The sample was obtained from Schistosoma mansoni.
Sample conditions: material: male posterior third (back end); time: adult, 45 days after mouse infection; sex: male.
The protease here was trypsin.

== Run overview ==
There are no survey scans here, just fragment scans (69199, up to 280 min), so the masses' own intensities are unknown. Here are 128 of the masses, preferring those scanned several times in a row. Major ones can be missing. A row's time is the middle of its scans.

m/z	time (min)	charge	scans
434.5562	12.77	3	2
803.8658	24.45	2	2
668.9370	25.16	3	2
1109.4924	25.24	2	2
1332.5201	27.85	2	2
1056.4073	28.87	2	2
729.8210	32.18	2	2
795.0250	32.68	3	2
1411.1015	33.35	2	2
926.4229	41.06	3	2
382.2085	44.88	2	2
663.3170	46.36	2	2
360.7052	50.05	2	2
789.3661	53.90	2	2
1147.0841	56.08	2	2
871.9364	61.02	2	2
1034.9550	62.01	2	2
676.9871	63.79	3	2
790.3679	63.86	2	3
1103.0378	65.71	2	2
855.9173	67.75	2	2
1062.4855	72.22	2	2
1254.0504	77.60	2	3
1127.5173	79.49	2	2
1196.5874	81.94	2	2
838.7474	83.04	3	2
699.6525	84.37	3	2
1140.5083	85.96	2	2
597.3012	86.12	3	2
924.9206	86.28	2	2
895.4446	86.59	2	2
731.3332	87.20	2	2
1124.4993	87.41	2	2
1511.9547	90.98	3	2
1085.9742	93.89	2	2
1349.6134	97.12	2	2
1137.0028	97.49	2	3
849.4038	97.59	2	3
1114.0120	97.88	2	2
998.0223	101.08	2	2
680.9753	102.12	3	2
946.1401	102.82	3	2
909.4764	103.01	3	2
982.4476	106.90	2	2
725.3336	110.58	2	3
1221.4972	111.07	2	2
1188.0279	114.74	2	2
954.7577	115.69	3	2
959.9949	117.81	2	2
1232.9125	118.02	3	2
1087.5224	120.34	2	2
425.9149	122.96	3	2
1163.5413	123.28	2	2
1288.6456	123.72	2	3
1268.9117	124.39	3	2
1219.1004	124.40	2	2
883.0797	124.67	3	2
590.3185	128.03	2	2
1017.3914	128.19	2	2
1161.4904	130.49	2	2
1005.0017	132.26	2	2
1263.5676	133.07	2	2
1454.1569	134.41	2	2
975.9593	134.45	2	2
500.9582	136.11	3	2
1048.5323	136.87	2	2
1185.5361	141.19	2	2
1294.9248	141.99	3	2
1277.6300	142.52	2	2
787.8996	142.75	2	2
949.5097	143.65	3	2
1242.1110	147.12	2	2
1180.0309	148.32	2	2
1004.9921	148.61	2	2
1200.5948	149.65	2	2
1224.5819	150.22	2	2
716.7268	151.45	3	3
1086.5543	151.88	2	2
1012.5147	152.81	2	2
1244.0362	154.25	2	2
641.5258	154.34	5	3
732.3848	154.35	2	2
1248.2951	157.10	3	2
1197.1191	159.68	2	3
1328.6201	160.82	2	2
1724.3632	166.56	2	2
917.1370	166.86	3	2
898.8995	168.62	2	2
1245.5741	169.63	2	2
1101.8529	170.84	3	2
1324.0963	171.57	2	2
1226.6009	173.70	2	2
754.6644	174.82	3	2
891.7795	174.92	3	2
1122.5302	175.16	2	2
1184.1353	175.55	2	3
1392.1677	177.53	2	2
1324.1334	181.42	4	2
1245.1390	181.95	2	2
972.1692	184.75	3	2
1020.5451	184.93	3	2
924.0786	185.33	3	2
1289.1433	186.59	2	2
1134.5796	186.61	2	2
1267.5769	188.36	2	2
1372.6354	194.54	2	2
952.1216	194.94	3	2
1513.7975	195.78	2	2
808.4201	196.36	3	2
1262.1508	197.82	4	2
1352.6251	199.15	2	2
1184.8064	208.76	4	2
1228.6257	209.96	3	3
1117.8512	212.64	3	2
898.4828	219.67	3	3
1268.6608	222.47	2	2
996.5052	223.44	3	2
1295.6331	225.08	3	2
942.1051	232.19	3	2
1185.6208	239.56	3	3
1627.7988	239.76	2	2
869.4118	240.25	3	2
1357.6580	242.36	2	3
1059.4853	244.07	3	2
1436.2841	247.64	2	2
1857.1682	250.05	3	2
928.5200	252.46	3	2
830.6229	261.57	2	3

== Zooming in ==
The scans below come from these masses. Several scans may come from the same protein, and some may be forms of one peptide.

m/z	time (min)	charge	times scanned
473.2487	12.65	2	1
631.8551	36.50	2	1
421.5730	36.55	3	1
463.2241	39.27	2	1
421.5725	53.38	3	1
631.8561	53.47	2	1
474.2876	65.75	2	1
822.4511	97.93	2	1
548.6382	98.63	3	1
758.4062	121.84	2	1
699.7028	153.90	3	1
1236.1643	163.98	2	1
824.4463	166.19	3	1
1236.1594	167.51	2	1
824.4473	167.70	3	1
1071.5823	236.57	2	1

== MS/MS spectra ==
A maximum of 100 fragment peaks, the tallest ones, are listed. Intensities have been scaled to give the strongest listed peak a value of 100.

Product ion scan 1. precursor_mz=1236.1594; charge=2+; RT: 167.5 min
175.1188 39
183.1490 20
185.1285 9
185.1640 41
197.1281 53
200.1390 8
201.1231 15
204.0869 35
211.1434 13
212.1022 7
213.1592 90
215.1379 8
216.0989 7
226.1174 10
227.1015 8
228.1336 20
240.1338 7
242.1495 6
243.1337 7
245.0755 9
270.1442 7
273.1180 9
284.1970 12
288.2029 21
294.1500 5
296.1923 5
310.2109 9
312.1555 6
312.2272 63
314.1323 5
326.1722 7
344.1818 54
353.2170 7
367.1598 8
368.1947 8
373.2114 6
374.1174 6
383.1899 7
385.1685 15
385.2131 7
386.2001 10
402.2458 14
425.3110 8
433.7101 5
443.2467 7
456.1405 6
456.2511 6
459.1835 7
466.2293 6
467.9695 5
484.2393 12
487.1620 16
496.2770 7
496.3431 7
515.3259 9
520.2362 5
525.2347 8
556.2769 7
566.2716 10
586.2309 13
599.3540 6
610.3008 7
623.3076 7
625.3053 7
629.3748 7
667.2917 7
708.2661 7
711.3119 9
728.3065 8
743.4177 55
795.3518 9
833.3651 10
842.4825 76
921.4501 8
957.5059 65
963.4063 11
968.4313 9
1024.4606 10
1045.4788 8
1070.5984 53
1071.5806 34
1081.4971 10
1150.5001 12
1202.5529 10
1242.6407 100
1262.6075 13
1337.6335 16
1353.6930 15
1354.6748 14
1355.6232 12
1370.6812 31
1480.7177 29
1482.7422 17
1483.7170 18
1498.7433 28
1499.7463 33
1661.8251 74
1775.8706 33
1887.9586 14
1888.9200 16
Hits: {"VIVIASNLYQQGDIDVNNLNLR": "98%"}
Annotated peaks: y1 at 175.1188, IA internal at 185.1285, a2 at 185.1640, NL-CO internal at 200.1390, b2 at 213.1592, NL internal at 228.1336, ASN internal at 273.1180, VIA internal at 284.1970, y2 at 288.2029, b3 at 312.2272, y3-NH3 at 385.2131, IASN internal at 386.2001, y3 at 402.2458, b4 at 425.3110, b5 at 496.3431, y4 at 515.3259, y5 at 629.3748, y6 at 743.4177, y7 at 842.4825, y8 at 957.5059, y9 at 1070.5984, y11 at 1242.6407, y12-NH3 at 1353.6930, y12 at 1370.6812, y13 at 1498.7433, y13 isotope at 1499.7463, y14 at 1661.8251, y16 at 1888.9200

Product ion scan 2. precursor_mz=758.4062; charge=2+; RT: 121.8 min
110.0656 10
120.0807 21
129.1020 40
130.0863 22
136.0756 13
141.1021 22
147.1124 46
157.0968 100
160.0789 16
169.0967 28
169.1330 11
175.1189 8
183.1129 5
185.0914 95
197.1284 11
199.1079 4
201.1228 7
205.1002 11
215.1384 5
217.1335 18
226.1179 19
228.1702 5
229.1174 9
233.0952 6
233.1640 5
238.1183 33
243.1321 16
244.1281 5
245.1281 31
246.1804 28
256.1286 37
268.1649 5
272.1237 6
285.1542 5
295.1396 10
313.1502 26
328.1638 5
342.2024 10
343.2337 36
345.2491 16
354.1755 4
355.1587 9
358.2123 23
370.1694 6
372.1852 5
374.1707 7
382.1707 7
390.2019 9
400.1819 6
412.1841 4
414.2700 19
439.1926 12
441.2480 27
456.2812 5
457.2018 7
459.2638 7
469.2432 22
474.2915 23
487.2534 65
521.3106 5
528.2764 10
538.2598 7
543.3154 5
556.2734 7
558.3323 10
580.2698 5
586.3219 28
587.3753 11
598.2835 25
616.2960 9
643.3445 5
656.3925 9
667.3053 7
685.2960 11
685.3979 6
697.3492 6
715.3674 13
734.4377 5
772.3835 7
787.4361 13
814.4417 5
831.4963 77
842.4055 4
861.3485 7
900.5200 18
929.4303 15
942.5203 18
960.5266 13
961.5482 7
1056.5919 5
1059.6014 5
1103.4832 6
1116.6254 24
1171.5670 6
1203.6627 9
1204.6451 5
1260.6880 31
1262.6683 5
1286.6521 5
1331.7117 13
Hits: {"SPAGSGVEPFLEVVK": "99%"}
Annotated peaks: F immonium at 120.0807, y1-H2O at 129.1020, y1-NH3 at 130.0863, PA-CO internal at 141.1021, y1 at 147.1124, a2 at 157.0968, PA internal at 169.0967, b2 at 185.0914, VE-CO internal at 201.1228, LE-CO internal at 215.1384, PF-CO internal at 217.1335, PAG internal at 226.1179, y2-H2O at 228.1702, VE internal at 229.1174, b3-H2O at 238.1183, LE internal at 243.1321, SGV internal at 244.1281, PF internal at 245.1281, y2 at 246.1804, b3 at 256.1286, a4 at 285.1542, b4-H2O at 295.1396, b4 at 313.1502, LEV internal at 342.2024, y3 at 345.2491, PFL internal at 358.2123, PAGSG internal at 370.1694, a5 at 372.1852, EPF internal at 374.1707, b5-H2O at 382.1707, FLE internal at 390.2019, b5 at 400.1819, b6-H2O at 439.1926, y4-H2O at 456.2812, b6 at 457.2018, PAGSGV internal at 469.2432, y4 at 474.2915, EPFL internal at 487.2534, a7 at 528.2764, b7-H2O at 538.2598, b7 at 556.2734, PFLEV internal at 586.3219, y5 at 587.3753, b8-H2O at 667.3053, y6 at 734.4377, y7 at 831.4963, b10 at 929.4303, y8-H2O at 942.5203, y8 at 960.5266, y9 at 1059.6014, y10 at 1116.6254, b12 at 1171.5670, y11 at 1203.6627, y12 at 1260.6880, y13 at 1331.7117

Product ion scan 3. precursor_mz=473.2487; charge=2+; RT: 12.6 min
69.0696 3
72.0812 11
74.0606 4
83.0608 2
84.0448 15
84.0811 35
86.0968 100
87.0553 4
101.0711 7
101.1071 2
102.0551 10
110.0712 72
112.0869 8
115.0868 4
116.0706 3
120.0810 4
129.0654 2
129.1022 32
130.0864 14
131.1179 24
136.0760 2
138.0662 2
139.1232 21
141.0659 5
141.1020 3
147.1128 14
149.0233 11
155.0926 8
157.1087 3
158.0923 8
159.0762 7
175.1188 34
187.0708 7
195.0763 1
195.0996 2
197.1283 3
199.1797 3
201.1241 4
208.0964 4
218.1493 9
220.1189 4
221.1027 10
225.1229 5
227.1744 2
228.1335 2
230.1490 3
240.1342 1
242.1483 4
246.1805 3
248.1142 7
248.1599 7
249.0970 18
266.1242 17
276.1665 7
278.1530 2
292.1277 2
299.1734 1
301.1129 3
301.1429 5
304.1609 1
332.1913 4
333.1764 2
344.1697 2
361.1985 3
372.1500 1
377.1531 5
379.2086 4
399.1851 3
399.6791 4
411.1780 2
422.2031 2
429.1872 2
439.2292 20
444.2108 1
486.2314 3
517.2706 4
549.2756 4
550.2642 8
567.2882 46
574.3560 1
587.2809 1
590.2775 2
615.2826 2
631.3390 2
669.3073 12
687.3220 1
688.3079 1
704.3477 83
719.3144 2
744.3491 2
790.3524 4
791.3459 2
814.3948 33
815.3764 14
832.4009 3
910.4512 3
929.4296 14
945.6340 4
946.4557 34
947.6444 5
Hits: {"IQHQYTR": "99%"}
Annotated peaks: T immonium at 74.0606, Q-NH3 immonium at 84.0448, L/I immonium at 86.0968, Q immonium at 101.0711, H immonium at 110.0712, R-NH3 immonium at 112.0869, Y immonium at 136.0760, y1-H2O at 157.1087, y1-NH3 at 158.0923, y1 at 175.1188, b2-NH3 at 225.1229, b2 at 242.1483, QH internal at 266.1242, y2 at 276.1665, QY internal at 292.1277, b3-H2O at 361.1985, b3 at 379.2086, y3-NH3 at 422.2031, HQY internal at 429.1872, y3 at 439.2292, y4-H2O at 549.2756, y4-NH3 at 550.2642, y4 at 567.2882, y5-NH3 at 687.3220, y5 at 704.3477, y6-H2O at 814.3948, y6-NH3 at 815.3764, y6 at 832.4009

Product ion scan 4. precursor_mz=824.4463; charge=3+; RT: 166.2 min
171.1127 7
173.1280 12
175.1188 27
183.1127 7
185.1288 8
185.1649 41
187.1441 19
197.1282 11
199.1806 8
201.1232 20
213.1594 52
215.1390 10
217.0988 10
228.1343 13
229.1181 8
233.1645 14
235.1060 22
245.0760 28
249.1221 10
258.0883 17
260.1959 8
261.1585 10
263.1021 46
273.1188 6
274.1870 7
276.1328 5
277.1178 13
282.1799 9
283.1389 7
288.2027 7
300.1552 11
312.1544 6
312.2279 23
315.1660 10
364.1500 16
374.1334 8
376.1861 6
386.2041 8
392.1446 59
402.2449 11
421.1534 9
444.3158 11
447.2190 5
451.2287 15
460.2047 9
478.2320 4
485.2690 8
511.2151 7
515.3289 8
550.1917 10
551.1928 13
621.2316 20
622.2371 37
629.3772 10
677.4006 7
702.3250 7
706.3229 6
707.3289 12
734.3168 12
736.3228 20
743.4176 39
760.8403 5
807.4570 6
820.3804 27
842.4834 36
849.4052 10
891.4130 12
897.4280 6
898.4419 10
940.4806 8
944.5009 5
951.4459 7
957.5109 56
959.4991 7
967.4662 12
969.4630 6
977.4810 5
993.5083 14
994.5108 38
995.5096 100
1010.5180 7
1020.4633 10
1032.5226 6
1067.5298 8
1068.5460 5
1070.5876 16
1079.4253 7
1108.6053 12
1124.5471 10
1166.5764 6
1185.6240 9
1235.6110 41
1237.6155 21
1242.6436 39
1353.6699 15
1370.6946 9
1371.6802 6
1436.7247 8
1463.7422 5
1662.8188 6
The same neutral mass as scan 1, at another charge. Recurring here: scan 1's y4, y5, y6, y7, y8, y9, y11 and y12.
Hits: {"VIVIASNLYQQGDIDVNNLNLR": "99%"}
Annotated peaks: y1 at 175.1188, a2 at 185.1649, b2 at 213.1594, ASN internal at 273.1188, y2 at 288.2027, b3 at 312.2279, SNL internal at 315.1660, IASN internal at 386.2041, y3 at 402.2449, SNLY internal at 478.2320, y4 at 515.3289, y5 at 629.3772, y6 at 743.4176, y7 at 842.4834, y8-NH3 at 940.4806, y8 at 957.5109, y9 at 1070.5876, y10 at 1185.6240, y11 at 1242.6436, y12-NH3 at 1353.6699, y12 at 1370.6946

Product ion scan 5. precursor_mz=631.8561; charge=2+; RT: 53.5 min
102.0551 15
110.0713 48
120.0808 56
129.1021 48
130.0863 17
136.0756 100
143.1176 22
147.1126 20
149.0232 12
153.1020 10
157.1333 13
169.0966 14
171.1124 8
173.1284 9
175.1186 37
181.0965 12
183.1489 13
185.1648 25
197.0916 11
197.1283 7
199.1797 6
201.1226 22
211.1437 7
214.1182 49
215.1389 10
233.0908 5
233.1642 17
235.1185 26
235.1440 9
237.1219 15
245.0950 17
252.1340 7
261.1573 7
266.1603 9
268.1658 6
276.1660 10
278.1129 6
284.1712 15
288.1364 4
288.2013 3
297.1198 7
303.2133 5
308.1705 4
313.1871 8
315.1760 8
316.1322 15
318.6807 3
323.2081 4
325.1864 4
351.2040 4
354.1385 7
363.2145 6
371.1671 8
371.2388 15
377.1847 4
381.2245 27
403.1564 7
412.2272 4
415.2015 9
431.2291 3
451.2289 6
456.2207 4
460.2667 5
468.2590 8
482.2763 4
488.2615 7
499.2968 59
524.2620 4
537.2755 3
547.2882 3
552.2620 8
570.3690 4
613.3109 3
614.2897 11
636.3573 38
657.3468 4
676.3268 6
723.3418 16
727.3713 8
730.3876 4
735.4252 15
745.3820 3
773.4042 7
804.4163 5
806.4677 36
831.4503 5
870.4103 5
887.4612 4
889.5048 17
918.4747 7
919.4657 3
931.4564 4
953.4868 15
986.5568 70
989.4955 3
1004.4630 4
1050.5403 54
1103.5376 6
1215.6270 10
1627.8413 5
Hits: {"VIPM[+15.9949]AVHPGAVR": "99%"}
Annotated peaks: H immonium at 110.0713, y1 at 175.1186, a2 at 185.1648, AVH internal at 308.1705, PM[+15.9949]A internal at 316.1322, y6^2 at 318.6807, PGAV internal at 325.1864, PM[+15.9949]AV internal at 415.2015, b8^2 at 431.2291, y5-NH3 at 482.2763, y5 at 499.2968, y6 at 636.3573, y7 at 735.4252, y8 at 806.4677, b9 at 918.4747, y9 at 953.4868, y10 at 1050.5403
Probable second peptide in the scan: VNVYNSDNASTVYSPHK, 3+, precursor 632.30. Ions: y1 at 147.1126, b2 at 214.1182, y2 at 284.1712, b3 at 313.1871, y3 at 381.2245, y6 at 730.3876, y9 at 989.4955, y10 at 1103.5376

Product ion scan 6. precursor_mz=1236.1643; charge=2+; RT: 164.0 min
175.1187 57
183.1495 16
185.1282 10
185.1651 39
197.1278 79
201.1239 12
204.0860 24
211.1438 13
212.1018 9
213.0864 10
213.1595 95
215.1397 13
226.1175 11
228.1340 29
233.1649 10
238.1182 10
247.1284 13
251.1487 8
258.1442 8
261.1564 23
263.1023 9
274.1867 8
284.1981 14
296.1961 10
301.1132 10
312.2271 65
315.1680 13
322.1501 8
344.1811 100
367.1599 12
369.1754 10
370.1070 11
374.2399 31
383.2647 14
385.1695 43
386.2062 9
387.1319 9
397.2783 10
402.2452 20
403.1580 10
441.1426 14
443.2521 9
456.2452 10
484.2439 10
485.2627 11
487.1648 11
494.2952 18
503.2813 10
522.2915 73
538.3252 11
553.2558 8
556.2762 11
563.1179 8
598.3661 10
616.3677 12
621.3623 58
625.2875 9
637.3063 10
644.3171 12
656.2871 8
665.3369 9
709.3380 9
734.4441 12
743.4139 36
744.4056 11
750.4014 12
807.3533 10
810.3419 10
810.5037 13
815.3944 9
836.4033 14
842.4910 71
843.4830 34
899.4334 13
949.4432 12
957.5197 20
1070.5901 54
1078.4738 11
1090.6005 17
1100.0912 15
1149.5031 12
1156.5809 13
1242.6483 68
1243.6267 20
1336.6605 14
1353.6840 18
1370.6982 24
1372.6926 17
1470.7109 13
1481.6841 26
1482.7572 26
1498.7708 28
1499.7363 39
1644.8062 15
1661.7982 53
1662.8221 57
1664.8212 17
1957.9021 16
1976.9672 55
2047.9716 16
Same neutral mass as scan 4, in a different charge state, but 2 min earlier. Shared peaks include scan 4's y1, y3, y6, y7, y8, y9, y11 and y12.
Hits: {"VIVIASNLYQQGDIDVNNLNLR": "98%"}
Annotated peaks: y1 at 175.1187, a2 at 185.1651, b2 at 213.1595, VIA internal at 284.1981, QGD internal at 301.1132, b3 at 312.2271, SNL internal at 315.1680, IVIA internal at 397.2783, y3 at 402.2452, y6 at 743.4139, b8 at 810.5037, y7 at 842.4910, y8 at 957.5197, y9 at 1070.5901, y11 at 1242.6483, y12-NH3 at 1353.6840, y12 at 1370.6982, y13 at 1498.7708, y14-NH3 at 1644.8062, y14 at 1661.7982

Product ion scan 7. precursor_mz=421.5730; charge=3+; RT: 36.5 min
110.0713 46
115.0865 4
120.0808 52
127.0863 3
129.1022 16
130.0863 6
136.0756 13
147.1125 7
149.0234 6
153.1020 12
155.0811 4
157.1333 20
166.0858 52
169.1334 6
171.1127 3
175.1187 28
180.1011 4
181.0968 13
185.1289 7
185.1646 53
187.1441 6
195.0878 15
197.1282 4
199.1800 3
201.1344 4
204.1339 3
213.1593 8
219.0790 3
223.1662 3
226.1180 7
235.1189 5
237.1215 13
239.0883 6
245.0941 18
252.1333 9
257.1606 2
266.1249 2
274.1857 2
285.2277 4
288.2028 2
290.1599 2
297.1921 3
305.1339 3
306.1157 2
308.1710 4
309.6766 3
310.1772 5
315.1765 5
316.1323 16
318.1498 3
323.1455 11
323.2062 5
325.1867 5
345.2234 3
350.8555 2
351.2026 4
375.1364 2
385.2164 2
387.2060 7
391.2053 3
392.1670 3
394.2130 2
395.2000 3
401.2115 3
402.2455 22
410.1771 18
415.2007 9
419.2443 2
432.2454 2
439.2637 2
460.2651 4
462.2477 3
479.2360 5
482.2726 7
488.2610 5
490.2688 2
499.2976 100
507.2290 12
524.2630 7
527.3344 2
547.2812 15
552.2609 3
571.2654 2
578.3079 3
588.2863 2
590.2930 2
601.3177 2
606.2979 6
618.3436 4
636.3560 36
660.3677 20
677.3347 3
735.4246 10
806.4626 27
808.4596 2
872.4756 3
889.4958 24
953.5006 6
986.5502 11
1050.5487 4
Same neutral mass as scan 5, in a different charge state, but 17 min earlier. Recurring here: scan 5's y1, y5, y6, y7, y8, y9 and y10.
Hits: {"VIPM[+15.9949]AVHPGAVR": "99%"}
Annotated peaks: H immonium at 110.0713, y1 at 175.1187, a2 at 185.1646, b2 at 213.1593, PGA internal at 226.1180, y2-NH3 at 257.1606, y2 at 274.1857, AVH internal at 308.1710, PM[+15.9949]A internal at 316.1323, M[+15.9949]AV internal at 318.1498, PGAV internal at 325.1867, y3 at 345.2234, y10^3 at 350.8555, y4-NH3 at 385.2164, VHPG internal at 391.2053, y4 at 402.2455, PM[+15.9949]AV internal at 415.2007, y5-NH3 at 482.2726, y5 at 499.2976, PM[+15.9949]AVH internal at 552.2609, y6 at 636.3560, y7 at 735.4246, y8 at 806.4626, y9-CH4SO at 889.4958, y9 at 953.5006, y10-CH4SO at 986.5502, y10 at 1050.5487

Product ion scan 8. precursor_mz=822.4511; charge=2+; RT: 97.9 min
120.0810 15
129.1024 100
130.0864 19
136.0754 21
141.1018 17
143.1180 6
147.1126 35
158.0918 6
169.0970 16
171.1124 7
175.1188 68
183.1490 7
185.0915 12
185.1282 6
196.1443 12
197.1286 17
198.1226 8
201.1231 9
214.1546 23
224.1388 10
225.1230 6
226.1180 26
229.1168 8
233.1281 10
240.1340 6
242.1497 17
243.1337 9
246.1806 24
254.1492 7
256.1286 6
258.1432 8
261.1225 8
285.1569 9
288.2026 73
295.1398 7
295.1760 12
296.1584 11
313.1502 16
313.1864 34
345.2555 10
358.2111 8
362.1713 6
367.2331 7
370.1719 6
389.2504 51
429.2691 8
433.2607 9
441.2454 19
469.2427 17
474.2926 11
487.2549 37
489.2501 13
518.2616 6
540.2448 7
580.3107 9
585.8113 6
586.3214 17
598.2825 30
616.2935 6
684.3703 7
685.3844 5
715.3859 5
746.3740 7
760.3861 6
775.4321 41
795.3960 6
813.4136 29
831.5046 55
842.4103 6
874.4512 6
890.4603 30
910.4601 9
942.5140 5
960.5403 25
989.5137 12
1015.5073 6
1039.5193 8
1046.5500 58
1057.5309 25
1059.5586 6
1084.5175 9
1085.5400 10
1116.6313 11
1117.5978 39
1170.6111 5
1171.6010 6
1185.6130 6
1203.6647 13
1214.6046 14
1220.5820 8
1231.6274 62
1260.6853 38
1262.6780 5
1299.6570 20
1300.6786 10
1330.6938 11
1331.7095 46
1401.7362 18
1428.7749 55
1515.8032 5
Compared with scan 2, this peptide measures about 128.09 Da heavier. Shared peaks include scan 2's y2, y4, y7, y8, y10, y11, y12 and y13. Moved by the same mass: that scan's b2 to 313.1864 (b3 here), b4 to 441.2454 (b5 here), b7 to 684.3703 (b8 here), b10 to 1057.5309 (b11 here), b12 to 1299.6570 (b13 here).
Hits: {"KSPAGSGVEPFLEVVK": "99%"}
Annotated peaks: F immonium at 120.0810, y1-H2O at 129.1024, y1-NH3 at 130.0864, y1 at 147.1126, b2-H2O at 198.1226, PAG internal at 226.1180, y2 at 246.1806, SPA internal at 256.1286, b3-H2O at 295.1760, b3-NH3 at 296.1584, SPAG internal at 313.1502, b3 at 313.1864, PFL internal at 358.2111, PAGSG internal at 370.1719, b5 at 441.2454, PAGSGV internal at 469.2427, y4 at 474.2926, EPFL internal at 487.2549, b12^2 at 585.8113, PFLEV internal at 586.3214, b8 at 684.3703, b9-H2O at 795.3960, b9 at 813.4136, y7 at 831.5046, b10 at 910.4601, y8 at 960.5403, b11-H2O at 1039.5193, b11 at 1057.5309, y10 at 1116.6313, b12 at 1170.6111, y11 at 1203.6647, y12 at 1260.6853, b13 at 1299.6570, y13 at 1331.7095, y14 at 1428.7749, y15 at 1515.8032

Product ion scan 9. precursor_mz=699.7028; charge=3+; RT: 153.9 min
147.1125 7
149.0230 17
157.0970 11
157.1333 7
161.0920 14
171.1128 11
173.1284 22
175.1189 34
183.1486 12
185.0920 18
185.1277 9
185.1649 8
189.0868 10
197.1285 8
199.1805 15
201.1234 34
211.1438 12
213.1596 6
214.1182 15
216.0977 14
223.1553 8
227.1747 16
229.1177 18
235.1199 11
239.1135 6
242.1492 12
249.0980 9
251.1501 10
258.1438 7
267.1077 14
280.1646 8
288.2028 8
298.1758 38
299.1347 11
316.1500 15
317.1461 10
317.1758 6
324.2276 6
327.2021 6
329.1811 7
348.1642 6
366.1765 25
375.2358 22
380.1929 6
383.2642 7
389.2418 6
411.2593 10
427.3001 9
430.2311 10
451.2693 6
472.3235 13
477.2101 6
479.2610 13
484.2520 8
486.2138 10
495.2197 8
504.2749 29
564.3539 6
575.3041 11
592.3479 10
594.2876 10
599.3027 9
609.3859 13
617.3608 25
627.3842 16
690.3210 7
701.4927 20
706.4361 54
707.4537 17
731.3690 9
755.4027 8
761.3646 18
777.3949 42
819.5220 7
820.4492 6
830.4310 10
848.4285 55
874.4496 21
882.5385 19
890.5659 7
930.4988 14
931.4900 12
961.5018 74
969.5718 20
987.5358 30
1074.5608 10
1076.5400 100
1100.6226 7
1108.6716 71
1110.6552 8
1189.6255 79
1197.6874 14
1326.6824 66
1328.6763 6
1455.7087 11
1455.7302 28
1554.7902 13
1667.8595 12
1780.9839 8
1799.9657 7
Hits: {"TSQLIVEHLDLAC[+57.0215]LESIR": "99%"}
Annotated peaks: a2 at 161.0920, y1 at 175.1189, b2 at 189.0868, y2 at 288.2028, b3-H2O at 299.1347, b3 at 317.1461, SQL internal at 329.1811, VEH-H2O internal at 348.1642, VEH internal at 366.1765, y3 at 375.2358, y6-H2O^2 at 380.1929, b4 at 430.2311, IVEH internal at 479.2610, EHLD internal at 495.2197, y4 at 504.2749, y5 at 617.3608, y6 at 777.3949, y7-H2O at 830.4310, y7 at 848.4285, y8 at 961.5018, y9 at 1076.5400, y10 at 1189.6255, y11 at 1326.6824, y12 at 1455.7302, y13 at 1554.7902, y14 at 1667.8595, y15 at 1780.9839

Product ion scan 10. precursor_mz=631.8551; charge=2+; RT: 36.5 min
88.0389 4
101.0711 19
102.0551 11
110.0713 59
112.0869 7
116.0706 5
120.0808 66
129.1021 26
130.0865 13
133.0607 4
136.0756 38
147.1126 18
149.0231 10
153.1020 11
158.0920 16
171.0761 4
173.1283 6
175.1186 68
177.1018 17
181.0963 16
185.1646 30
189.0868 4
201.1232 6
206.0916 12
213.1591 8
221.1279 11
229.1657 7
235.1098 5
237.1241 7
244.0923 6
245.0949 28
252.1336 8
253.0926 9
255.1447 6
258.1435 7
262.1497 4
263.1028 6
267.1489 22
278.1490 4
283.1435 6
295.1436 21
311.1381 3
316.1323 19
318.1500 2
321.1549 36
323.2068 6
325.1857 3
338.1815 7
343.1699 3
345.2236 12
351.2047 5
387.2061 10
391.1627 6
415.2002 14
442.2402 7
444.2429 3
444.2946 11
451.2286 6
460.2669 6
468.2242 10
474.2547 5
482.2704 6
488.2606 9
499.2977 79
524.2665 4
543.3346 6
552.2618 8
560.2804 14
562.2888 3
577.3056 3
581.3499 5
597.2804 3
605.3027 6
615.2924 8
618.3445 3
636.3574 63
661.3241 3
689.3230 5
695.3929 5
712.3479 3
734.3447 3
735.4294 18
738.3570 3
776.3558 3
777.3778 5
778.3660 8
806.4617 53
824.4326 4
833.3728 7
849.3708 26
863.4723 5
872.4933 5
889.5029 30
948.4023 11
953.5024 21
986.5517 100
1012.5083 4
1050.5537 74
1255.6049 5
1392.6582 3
The same neutral mass as scan 7, in a different charge state and at about the same time. Recurring here: that scan's y1, y3, y5, y6, y7, y8, y9 and y10.
Hits: {"VIPM[+15.9949]AVHPGAVR": "99%"}
Annotated peaks: H immonium at 110.0713, R-NH3 immonium at 112.0869, y1-NH3 at 158.0920, y1 at 175.1186, a2 at 185.1646, b2 at 213.1591, PM[+15.9949]A internal at 316.1323, M[+15.9949]AV internal at 318.1500, PGAV internal at 325.1857, y3 at 345.2236, PM[+15.9949]AV internal at 415.2002, y5-NH3 at 482.2704, y5 at 499.2977, PM[+15.9949]AVH internal at 552.2618, y6 at 636.3574, y7 at 735.4294, y8 at 806.4617, y9-CH4SO at 889.5029, y9 at 953.5024, y10-CH4SO at 986.5517, y10 at 1050.5537
Probable second peptide in the scan: RGEVYEDVDGSESSNPR, 3+, precursor 632.62. Ions: b3 at 343.1699, b4 at 442.2402, y5 at 560.2804, b5 at 605.3027, y6 at 689.3230, b6 at 734.3447, y7 at 776.3558, y8 at 833.3728, b7 at 849.3708, y9 at 948.4023

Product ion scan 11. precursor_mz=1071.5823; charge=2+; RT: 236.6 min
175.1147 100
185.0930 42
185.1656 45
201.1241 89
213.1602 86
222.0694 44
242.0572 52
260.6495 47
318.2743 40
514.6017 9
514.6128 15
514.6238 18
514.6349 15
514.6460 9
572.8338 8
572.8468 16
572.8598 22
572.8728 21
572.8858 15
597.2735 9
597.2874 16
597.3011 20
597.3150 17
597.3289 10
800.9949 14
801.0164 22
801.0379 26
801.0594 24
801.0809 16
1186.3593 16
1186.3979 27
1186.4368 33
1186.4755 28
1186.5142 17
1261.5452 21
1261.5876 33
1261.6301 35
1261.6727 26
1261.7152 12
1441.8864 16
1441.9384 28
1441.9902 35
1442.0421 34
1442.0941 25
Hits: {"LVIVTGANIGC[+57.0215]GLELSGELAR": "45%", "none of these": "55%"}
Annotated peaks: a2 at 185.1656, b2 at 213.1602, y12 at 1261.6301

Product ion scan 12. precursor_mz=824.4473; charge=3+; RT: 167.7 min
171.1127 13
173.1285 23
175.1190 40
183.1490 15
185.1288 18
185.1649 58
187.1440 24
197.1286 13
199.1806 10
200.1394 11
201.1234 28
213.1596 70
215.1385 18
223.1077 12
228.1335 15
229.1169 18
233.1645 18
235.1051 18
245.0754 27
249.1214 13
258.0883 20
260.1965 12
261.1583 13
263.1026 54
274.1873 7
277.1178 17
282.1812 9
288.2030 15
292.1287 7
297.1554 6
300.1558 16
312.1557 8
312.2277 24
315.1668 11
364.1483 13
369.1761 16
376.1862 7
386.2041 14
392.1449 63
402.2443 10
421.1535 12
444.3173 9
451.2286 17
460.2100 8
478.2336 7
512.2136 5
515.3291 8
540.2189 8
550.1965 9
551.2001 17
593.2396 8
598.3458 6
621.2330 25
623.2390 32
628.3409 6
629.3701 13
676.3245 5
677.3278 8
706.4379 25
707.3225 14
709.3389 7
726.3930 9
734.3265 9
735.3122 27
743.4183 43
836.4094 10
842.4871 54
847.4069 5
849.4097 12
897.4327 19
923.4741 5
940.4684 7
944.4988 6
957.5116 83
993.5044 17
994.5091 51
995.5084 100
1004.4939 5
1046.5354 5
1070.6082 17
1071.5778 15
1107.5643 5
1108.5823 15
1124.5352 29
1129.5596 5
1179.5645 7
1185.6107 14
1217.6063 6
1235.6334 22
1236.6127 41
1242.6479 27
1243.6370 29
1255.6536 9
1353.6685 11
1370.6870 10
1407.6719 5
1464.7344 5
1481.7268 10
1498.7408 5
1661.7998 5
Same precursor as scan 4, but 2 min later. Shared peaks include that scan's y5, y6, y7, y8, y9, y10, y11 and y12.
Hits: {"VIVIASNLYQQGDIDVNNLNLR": "99%"}
Annotated peaks: y1 at 175.1190, a2 at 185.1649, b2 at 213.1596, y2 at 288.2030, SNL-H2O internal at 297.1554, b3 at 312.2277, SNL internal at 315.1668, IASN internal at 386.2041, y3 at 402.2443, y4 at 515.3291, y5 at 629.3701, y6-NH3 at 726.3930, y6 at 743.4183, y7 at 842.4871, y8-NH3 at 940.4684, y8 at 957.5116, y9 at 1070.6082, y10 at 1185.6107, y11 at 1242.6479, y12-NH3 at 1353.6685, y12 at 1370.6870, y13-NH3 at 1481.7268, y13 at 1498.7408, y14 at 1661.7998

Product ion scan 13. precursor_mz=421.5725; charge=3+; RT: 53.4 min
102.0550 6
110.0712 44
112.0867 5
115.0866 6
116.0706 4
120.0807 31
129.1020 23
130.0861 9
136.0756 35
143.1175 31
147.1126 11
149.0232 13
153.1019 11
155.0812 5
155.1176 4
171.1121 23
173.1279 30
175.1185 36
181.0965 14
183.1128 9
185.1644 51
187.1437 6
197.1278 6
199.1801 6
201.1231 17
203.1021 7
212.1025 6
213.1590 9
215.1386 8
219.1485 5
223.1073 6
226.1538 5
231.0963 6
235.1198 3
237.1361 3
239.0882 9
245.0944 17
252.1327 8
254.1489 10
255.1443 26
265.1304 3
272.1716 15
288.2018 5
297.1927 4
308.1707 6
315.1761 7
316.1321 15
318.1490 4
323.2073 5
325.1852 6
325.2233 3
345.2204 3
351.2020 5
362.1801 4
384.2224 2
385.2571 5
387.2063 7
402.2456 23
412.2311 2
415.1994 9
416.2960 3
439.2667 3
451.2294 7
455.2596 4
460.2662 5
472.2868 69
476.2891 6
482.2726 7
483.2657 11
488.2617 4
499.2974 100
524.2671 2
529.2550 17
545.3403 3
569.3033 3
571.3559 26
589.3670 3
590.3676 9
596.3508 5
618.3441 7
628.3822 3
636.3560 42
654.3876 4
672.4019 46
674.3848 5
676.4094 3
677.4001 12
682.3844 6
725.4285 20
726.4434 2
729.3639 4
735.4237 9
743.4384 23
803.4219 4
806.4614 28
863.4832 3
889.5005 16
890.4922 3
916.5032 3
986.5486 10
Same neutral mass as scan 10, in a different charge state, but 17 min later. Shared peaks include scan 10's b2, y1, y3, y5, y6, y7 and y8.
Hits: {"VIPM[+15.9949]AVHPGAVR": "99%"}
Annotated peaks: H immonium at 110.0712, R-NH3 immonium at 112.0867, y1 at 175.1185, a2 at 185.1644, b2 at 213.1590, AVH internal at 308.1707, PM[+15.9949]A internal at 316.1321, M[+15.9949]AV internal at 318.1490, PGAV internal at 325.1852, y3 at 345.2204, y4 at 402.2456, PM[+15.9949]AV internal at 415.1994, y5-NH3 at 482.2726, y5 at 499.2974, y6 at 636.3560, y7 at 735.4237, y8 at 806.4614, y9-CH4SO at 889.5005, y10-CH4SO at 986.5486

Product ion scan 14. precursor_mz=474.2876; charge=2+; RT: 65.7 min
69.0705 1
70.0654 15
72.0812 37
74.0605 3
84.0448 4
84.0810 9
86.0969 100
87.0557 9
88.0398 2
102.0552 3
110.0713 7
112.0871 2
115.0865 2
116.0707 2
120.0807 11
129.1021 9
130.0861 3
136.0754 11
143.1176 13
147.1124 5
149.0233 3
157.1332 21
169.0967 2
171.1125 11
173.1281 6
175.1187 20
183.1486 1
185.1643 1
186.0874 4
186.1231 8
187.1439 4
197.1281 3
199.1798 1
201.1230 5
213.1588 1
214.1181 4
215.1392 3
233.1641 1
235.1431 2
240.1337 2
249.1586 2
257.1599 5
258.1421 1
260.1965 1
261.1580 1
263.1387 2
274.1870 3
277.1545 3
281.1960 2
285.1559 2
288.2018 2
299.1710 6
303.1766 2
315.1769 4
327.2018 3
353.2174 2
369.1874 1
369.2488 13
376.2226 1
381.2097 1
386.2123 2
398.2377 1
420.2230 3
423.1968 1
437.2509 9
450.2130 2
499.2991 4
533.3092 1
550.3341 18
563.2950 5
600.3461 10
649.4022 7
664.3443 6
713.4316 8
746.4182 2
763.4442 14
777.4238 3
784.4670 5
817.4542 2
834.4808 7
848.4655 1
Hits: {"LANVLYVR": "99%"}
Annotated peaks: V immonium at 72.0812, L/I immonium at 86.0969, N immonium at 87.0557, R-NH3 immonium at 112.0871, Y immonium at 136.0754, a2 at 157.1332, y1 at 175.1187, VL-CO internal at 185.1643, AN internal at 186.0874, NV-CO internal at 186.1231, VL internal at 213.1588, NV internal at 214.1181, YV-CO internal at 235.1431, LY-CO internal at 249.1586, y2-NH3 at 257.1599, YV internal at 263.1387, y2 at 274.1870, LY internal at 277.1545, ANV internal at 285.1559, b3 at 299.1710, NVL internal at 327.2018, VLY internal at 376.2226, b4-NH3 at 381.2097, b4 at 398.2377, y3-NH3 at 420.2230, y3 at 437.2509, y4-NH3 at 533.3092, y4 at 550.3341, y5 at 649.4022, y6-NH3 at 746.4182, y6 at 763.4442, y7-NH3 at 817.4542, y7 at 834.4808

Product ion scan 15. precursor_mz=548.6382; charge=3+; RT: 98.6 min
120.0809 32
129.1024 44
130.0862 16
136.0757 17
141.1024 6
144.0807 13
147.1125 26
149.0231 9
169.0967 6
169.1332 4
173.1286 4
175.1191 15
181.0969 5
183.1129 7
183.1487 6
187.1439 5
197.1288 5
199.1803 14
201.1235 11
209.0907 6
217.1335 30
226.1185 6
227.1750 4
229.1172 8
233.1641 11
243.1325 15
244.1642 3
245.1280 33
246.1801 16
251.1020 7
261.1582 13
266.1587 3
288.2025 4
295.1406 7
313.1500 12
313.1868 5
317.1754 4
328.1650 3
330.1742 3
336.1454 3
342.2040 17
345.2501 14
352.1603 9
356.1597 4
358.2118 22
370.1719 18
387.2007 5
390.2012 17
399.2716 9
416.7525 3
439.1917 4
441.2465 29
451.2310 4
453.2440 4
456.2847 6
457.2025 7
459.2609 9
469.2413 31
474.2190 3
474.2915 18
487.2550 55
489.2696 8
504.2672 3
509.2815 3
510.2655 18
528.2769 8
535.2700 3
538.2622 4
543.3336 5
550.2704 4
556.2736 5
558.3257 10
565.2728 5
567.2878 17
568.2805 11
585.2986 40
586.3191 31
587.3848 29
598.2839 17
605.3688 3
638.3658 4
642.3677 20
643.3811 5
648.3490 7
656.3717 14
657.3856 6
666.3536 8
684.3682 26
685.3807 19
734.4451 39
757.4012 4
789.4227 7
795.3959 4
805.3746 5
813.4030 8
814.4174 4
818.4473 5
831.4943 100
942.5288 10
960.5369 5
Same neutral mass as scan 8, in a different charge state. The peaks in common include scan 8's b5, b8, b9, y1, y2, y4, y7 and y8.
Hits: {"KSPAGSGVEPFLEVVK": "99%"}
Annotated peaks: F immonium at 120.0809, y1-H2O at 129.1024, y1-NH3 at 130.0862, y1 at 147.1125, y3^2 at 173.1286, PAG internal at 226.1185, y2 at 246.1801, SPAG internal at 313.1500, b3 at 313.1868, LEV internal at 342.2040, y3 at 345.2501, PFL internal at 358.2118, PAGSG internal at 370.1719, FLE internal at 390.2012, b5 at 441.2465, y4-H2O at 456.2847, PAGSGV internal at 469.2413, y4 at 474.2915, EPFL internal at 487.2550, FLEV internal at 489.2696, b6-H2O at 510.2655, b6 at 528.2769, b7-H2O at 567.2878, b7-NH3 at 568.2805, b7 at 585.2986, PFLEV internal at 586.3191, a8 at 656.3717, y13^2 at 666.3536, b8 at 684.3682, y6 at 734.4451, b9-H2O at 795.3959, b9 at 813.4030, y7 at 831.4943, y8-H2O at 942.5288, y8 at 960.5369

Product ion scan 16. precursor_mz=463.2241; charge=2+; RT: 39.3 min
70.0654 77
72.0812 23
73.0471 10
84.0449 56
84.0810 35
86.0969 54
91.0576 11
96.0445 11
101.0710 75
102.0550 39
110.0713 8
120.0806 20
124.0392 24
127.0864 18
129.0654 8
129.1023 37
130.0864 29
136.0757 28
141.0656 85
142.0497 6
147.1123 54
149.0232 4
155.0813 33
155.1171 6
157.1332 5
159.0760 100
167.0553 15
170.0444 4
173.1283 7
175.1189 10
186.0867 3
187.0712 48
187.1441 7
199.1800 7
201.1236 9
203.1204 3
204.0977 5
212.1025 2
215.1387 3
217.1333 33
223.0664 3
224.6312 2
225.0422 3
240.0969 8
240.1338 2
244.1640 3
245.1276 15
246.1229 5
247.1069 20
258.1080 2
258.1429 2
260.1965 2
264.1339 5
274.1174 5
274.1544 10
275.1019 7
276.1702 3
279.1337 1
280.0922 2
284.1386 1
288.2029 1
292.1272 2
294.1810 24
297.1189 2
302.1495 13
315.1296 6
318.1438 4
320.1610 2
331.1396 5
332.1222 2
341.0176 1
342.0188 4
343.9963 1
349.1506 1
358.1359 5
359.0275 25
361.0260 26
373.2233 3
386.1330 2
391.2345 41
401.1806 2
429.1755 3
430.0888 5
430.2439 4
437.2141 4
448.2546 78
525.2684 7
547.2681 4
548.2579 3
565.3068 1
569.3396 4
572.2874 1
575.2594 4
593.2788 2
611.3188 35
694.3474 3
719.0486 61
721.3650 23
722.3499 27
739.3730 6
Hits: {"GEQYGPFK": "99%"}
Annotated peaks: P immonium at 70.0654, E-H2O immonium at 84.0449, K-NH3 immonium at 84.0810, Q immonium at 101.0710, E immonium at 102.0550, F immonium at 120.0806, y1-H2O at 129.1023, y1-NH3 at 130.0864, Y immonium at 136.0757, y1 at 147.1123, a2 at 159.0760, b2 at 187.0712, y4^2 at 224.6312, y2-H2O at 276.1702, y2 at 294.1810, b3-H2O at 297.1189, GPF internal at 302.1495, b3 at 315.1296, YGP internal at 318.1438, QYG internal at 349.1506, y3-H2O at 373.2233, y3 at 391.2345, y4-H2O at 430.2439, y4 at 448.2546, y5 at 611.3188, y6-NH3 at 722.3499, y6 at 739.3730

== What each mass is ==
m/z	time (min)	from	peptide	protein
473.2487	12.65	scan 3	IQHQYTR	Short chain dehydrogenase,putative (A0A3Q0KIE2)
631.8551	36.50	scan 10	VIPM[+15.9949]AVHPGAVR	Short chain dehydrogenase,putative (A0A3Q0KIE2)
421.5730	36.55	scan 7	VIPM[+15.9949]AVHPGAVR	Short chain dehydrogenase,putative (A0A3Q0KIE2)
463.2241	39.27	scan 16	GEQYGPFK	Short chain dehydrogenase,putative (A0A3Q0KIE2)
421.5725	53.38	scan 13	VIPM[+15.9949]AVHPGAVR	Short chain dehydrogenase,putative (A0A3Q0KIE2)
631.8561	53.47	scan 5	VIPM[+15.9949]AVHPGAVR	Short chain dehydrogenase,putative (A0A3Q0KIE2)
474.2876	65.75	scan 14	LANVLYVR	Short chain dehydrogenase,putative (A0A3Q0KIE2)
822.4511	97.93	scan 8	KSPAGSGVEPFLEVVK	Short chain dehydrogenase,putative (A0A3Q0KIE2)
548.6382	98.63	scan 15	KSPAGSGVEPFLEVVK	Short chain dehydrogenase,putative (A0A3Q0KIE2)
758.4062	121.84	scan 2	SPAGSGVEPFLEVVK	Short chain dehydrogenase,putative (A0A3Q0KIE2)
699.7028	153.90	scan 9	TSQLIVEHLDLAC[+57.0215]LESIR	Short chain dehydrogenase,putative (A0A3Q0KIE2)
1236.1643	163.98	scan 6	VIVIASNLYQQGDIDVNNLNLR	Short chain dehydrogenase,putative (A0A3Q0KIE2)
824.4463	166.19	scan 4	VIVIASNLYQQGDIDVNNLNLR	Short chain dehydrogenase,putative (A0A3Q0KIE2)
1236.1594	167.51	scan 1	VIVIASNLYQQGDIDVNNLNLR	Short chain dehydrogenase,putative (A0A3Q0KIE2)
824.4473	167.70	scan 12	VIVIASNLYQQGDIDVNNLNLR	Short chain dehydrogenase,putative (A0A3Q0KIE2)
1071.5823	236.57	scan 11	LVIVTGANIGC[+57.0215]GLELSGELAR (only a guess)	Short chain dehydrogenase,putative (A0A3Q0KIE2), if the peptide is right

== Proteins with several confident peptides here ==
- Scans 1, 2, 3, 4, 5, 6, 7, 8, 9, 10, 12, 13, 14, 15 and 16: 8 peptides of Short chain dehydrogenase,putative (A0A3Q0KIE2). These scans cover residues 77-110, 116-122, 174-203, 210-217 and 228-239 of its 322 residues. Scan 11 may belong here too.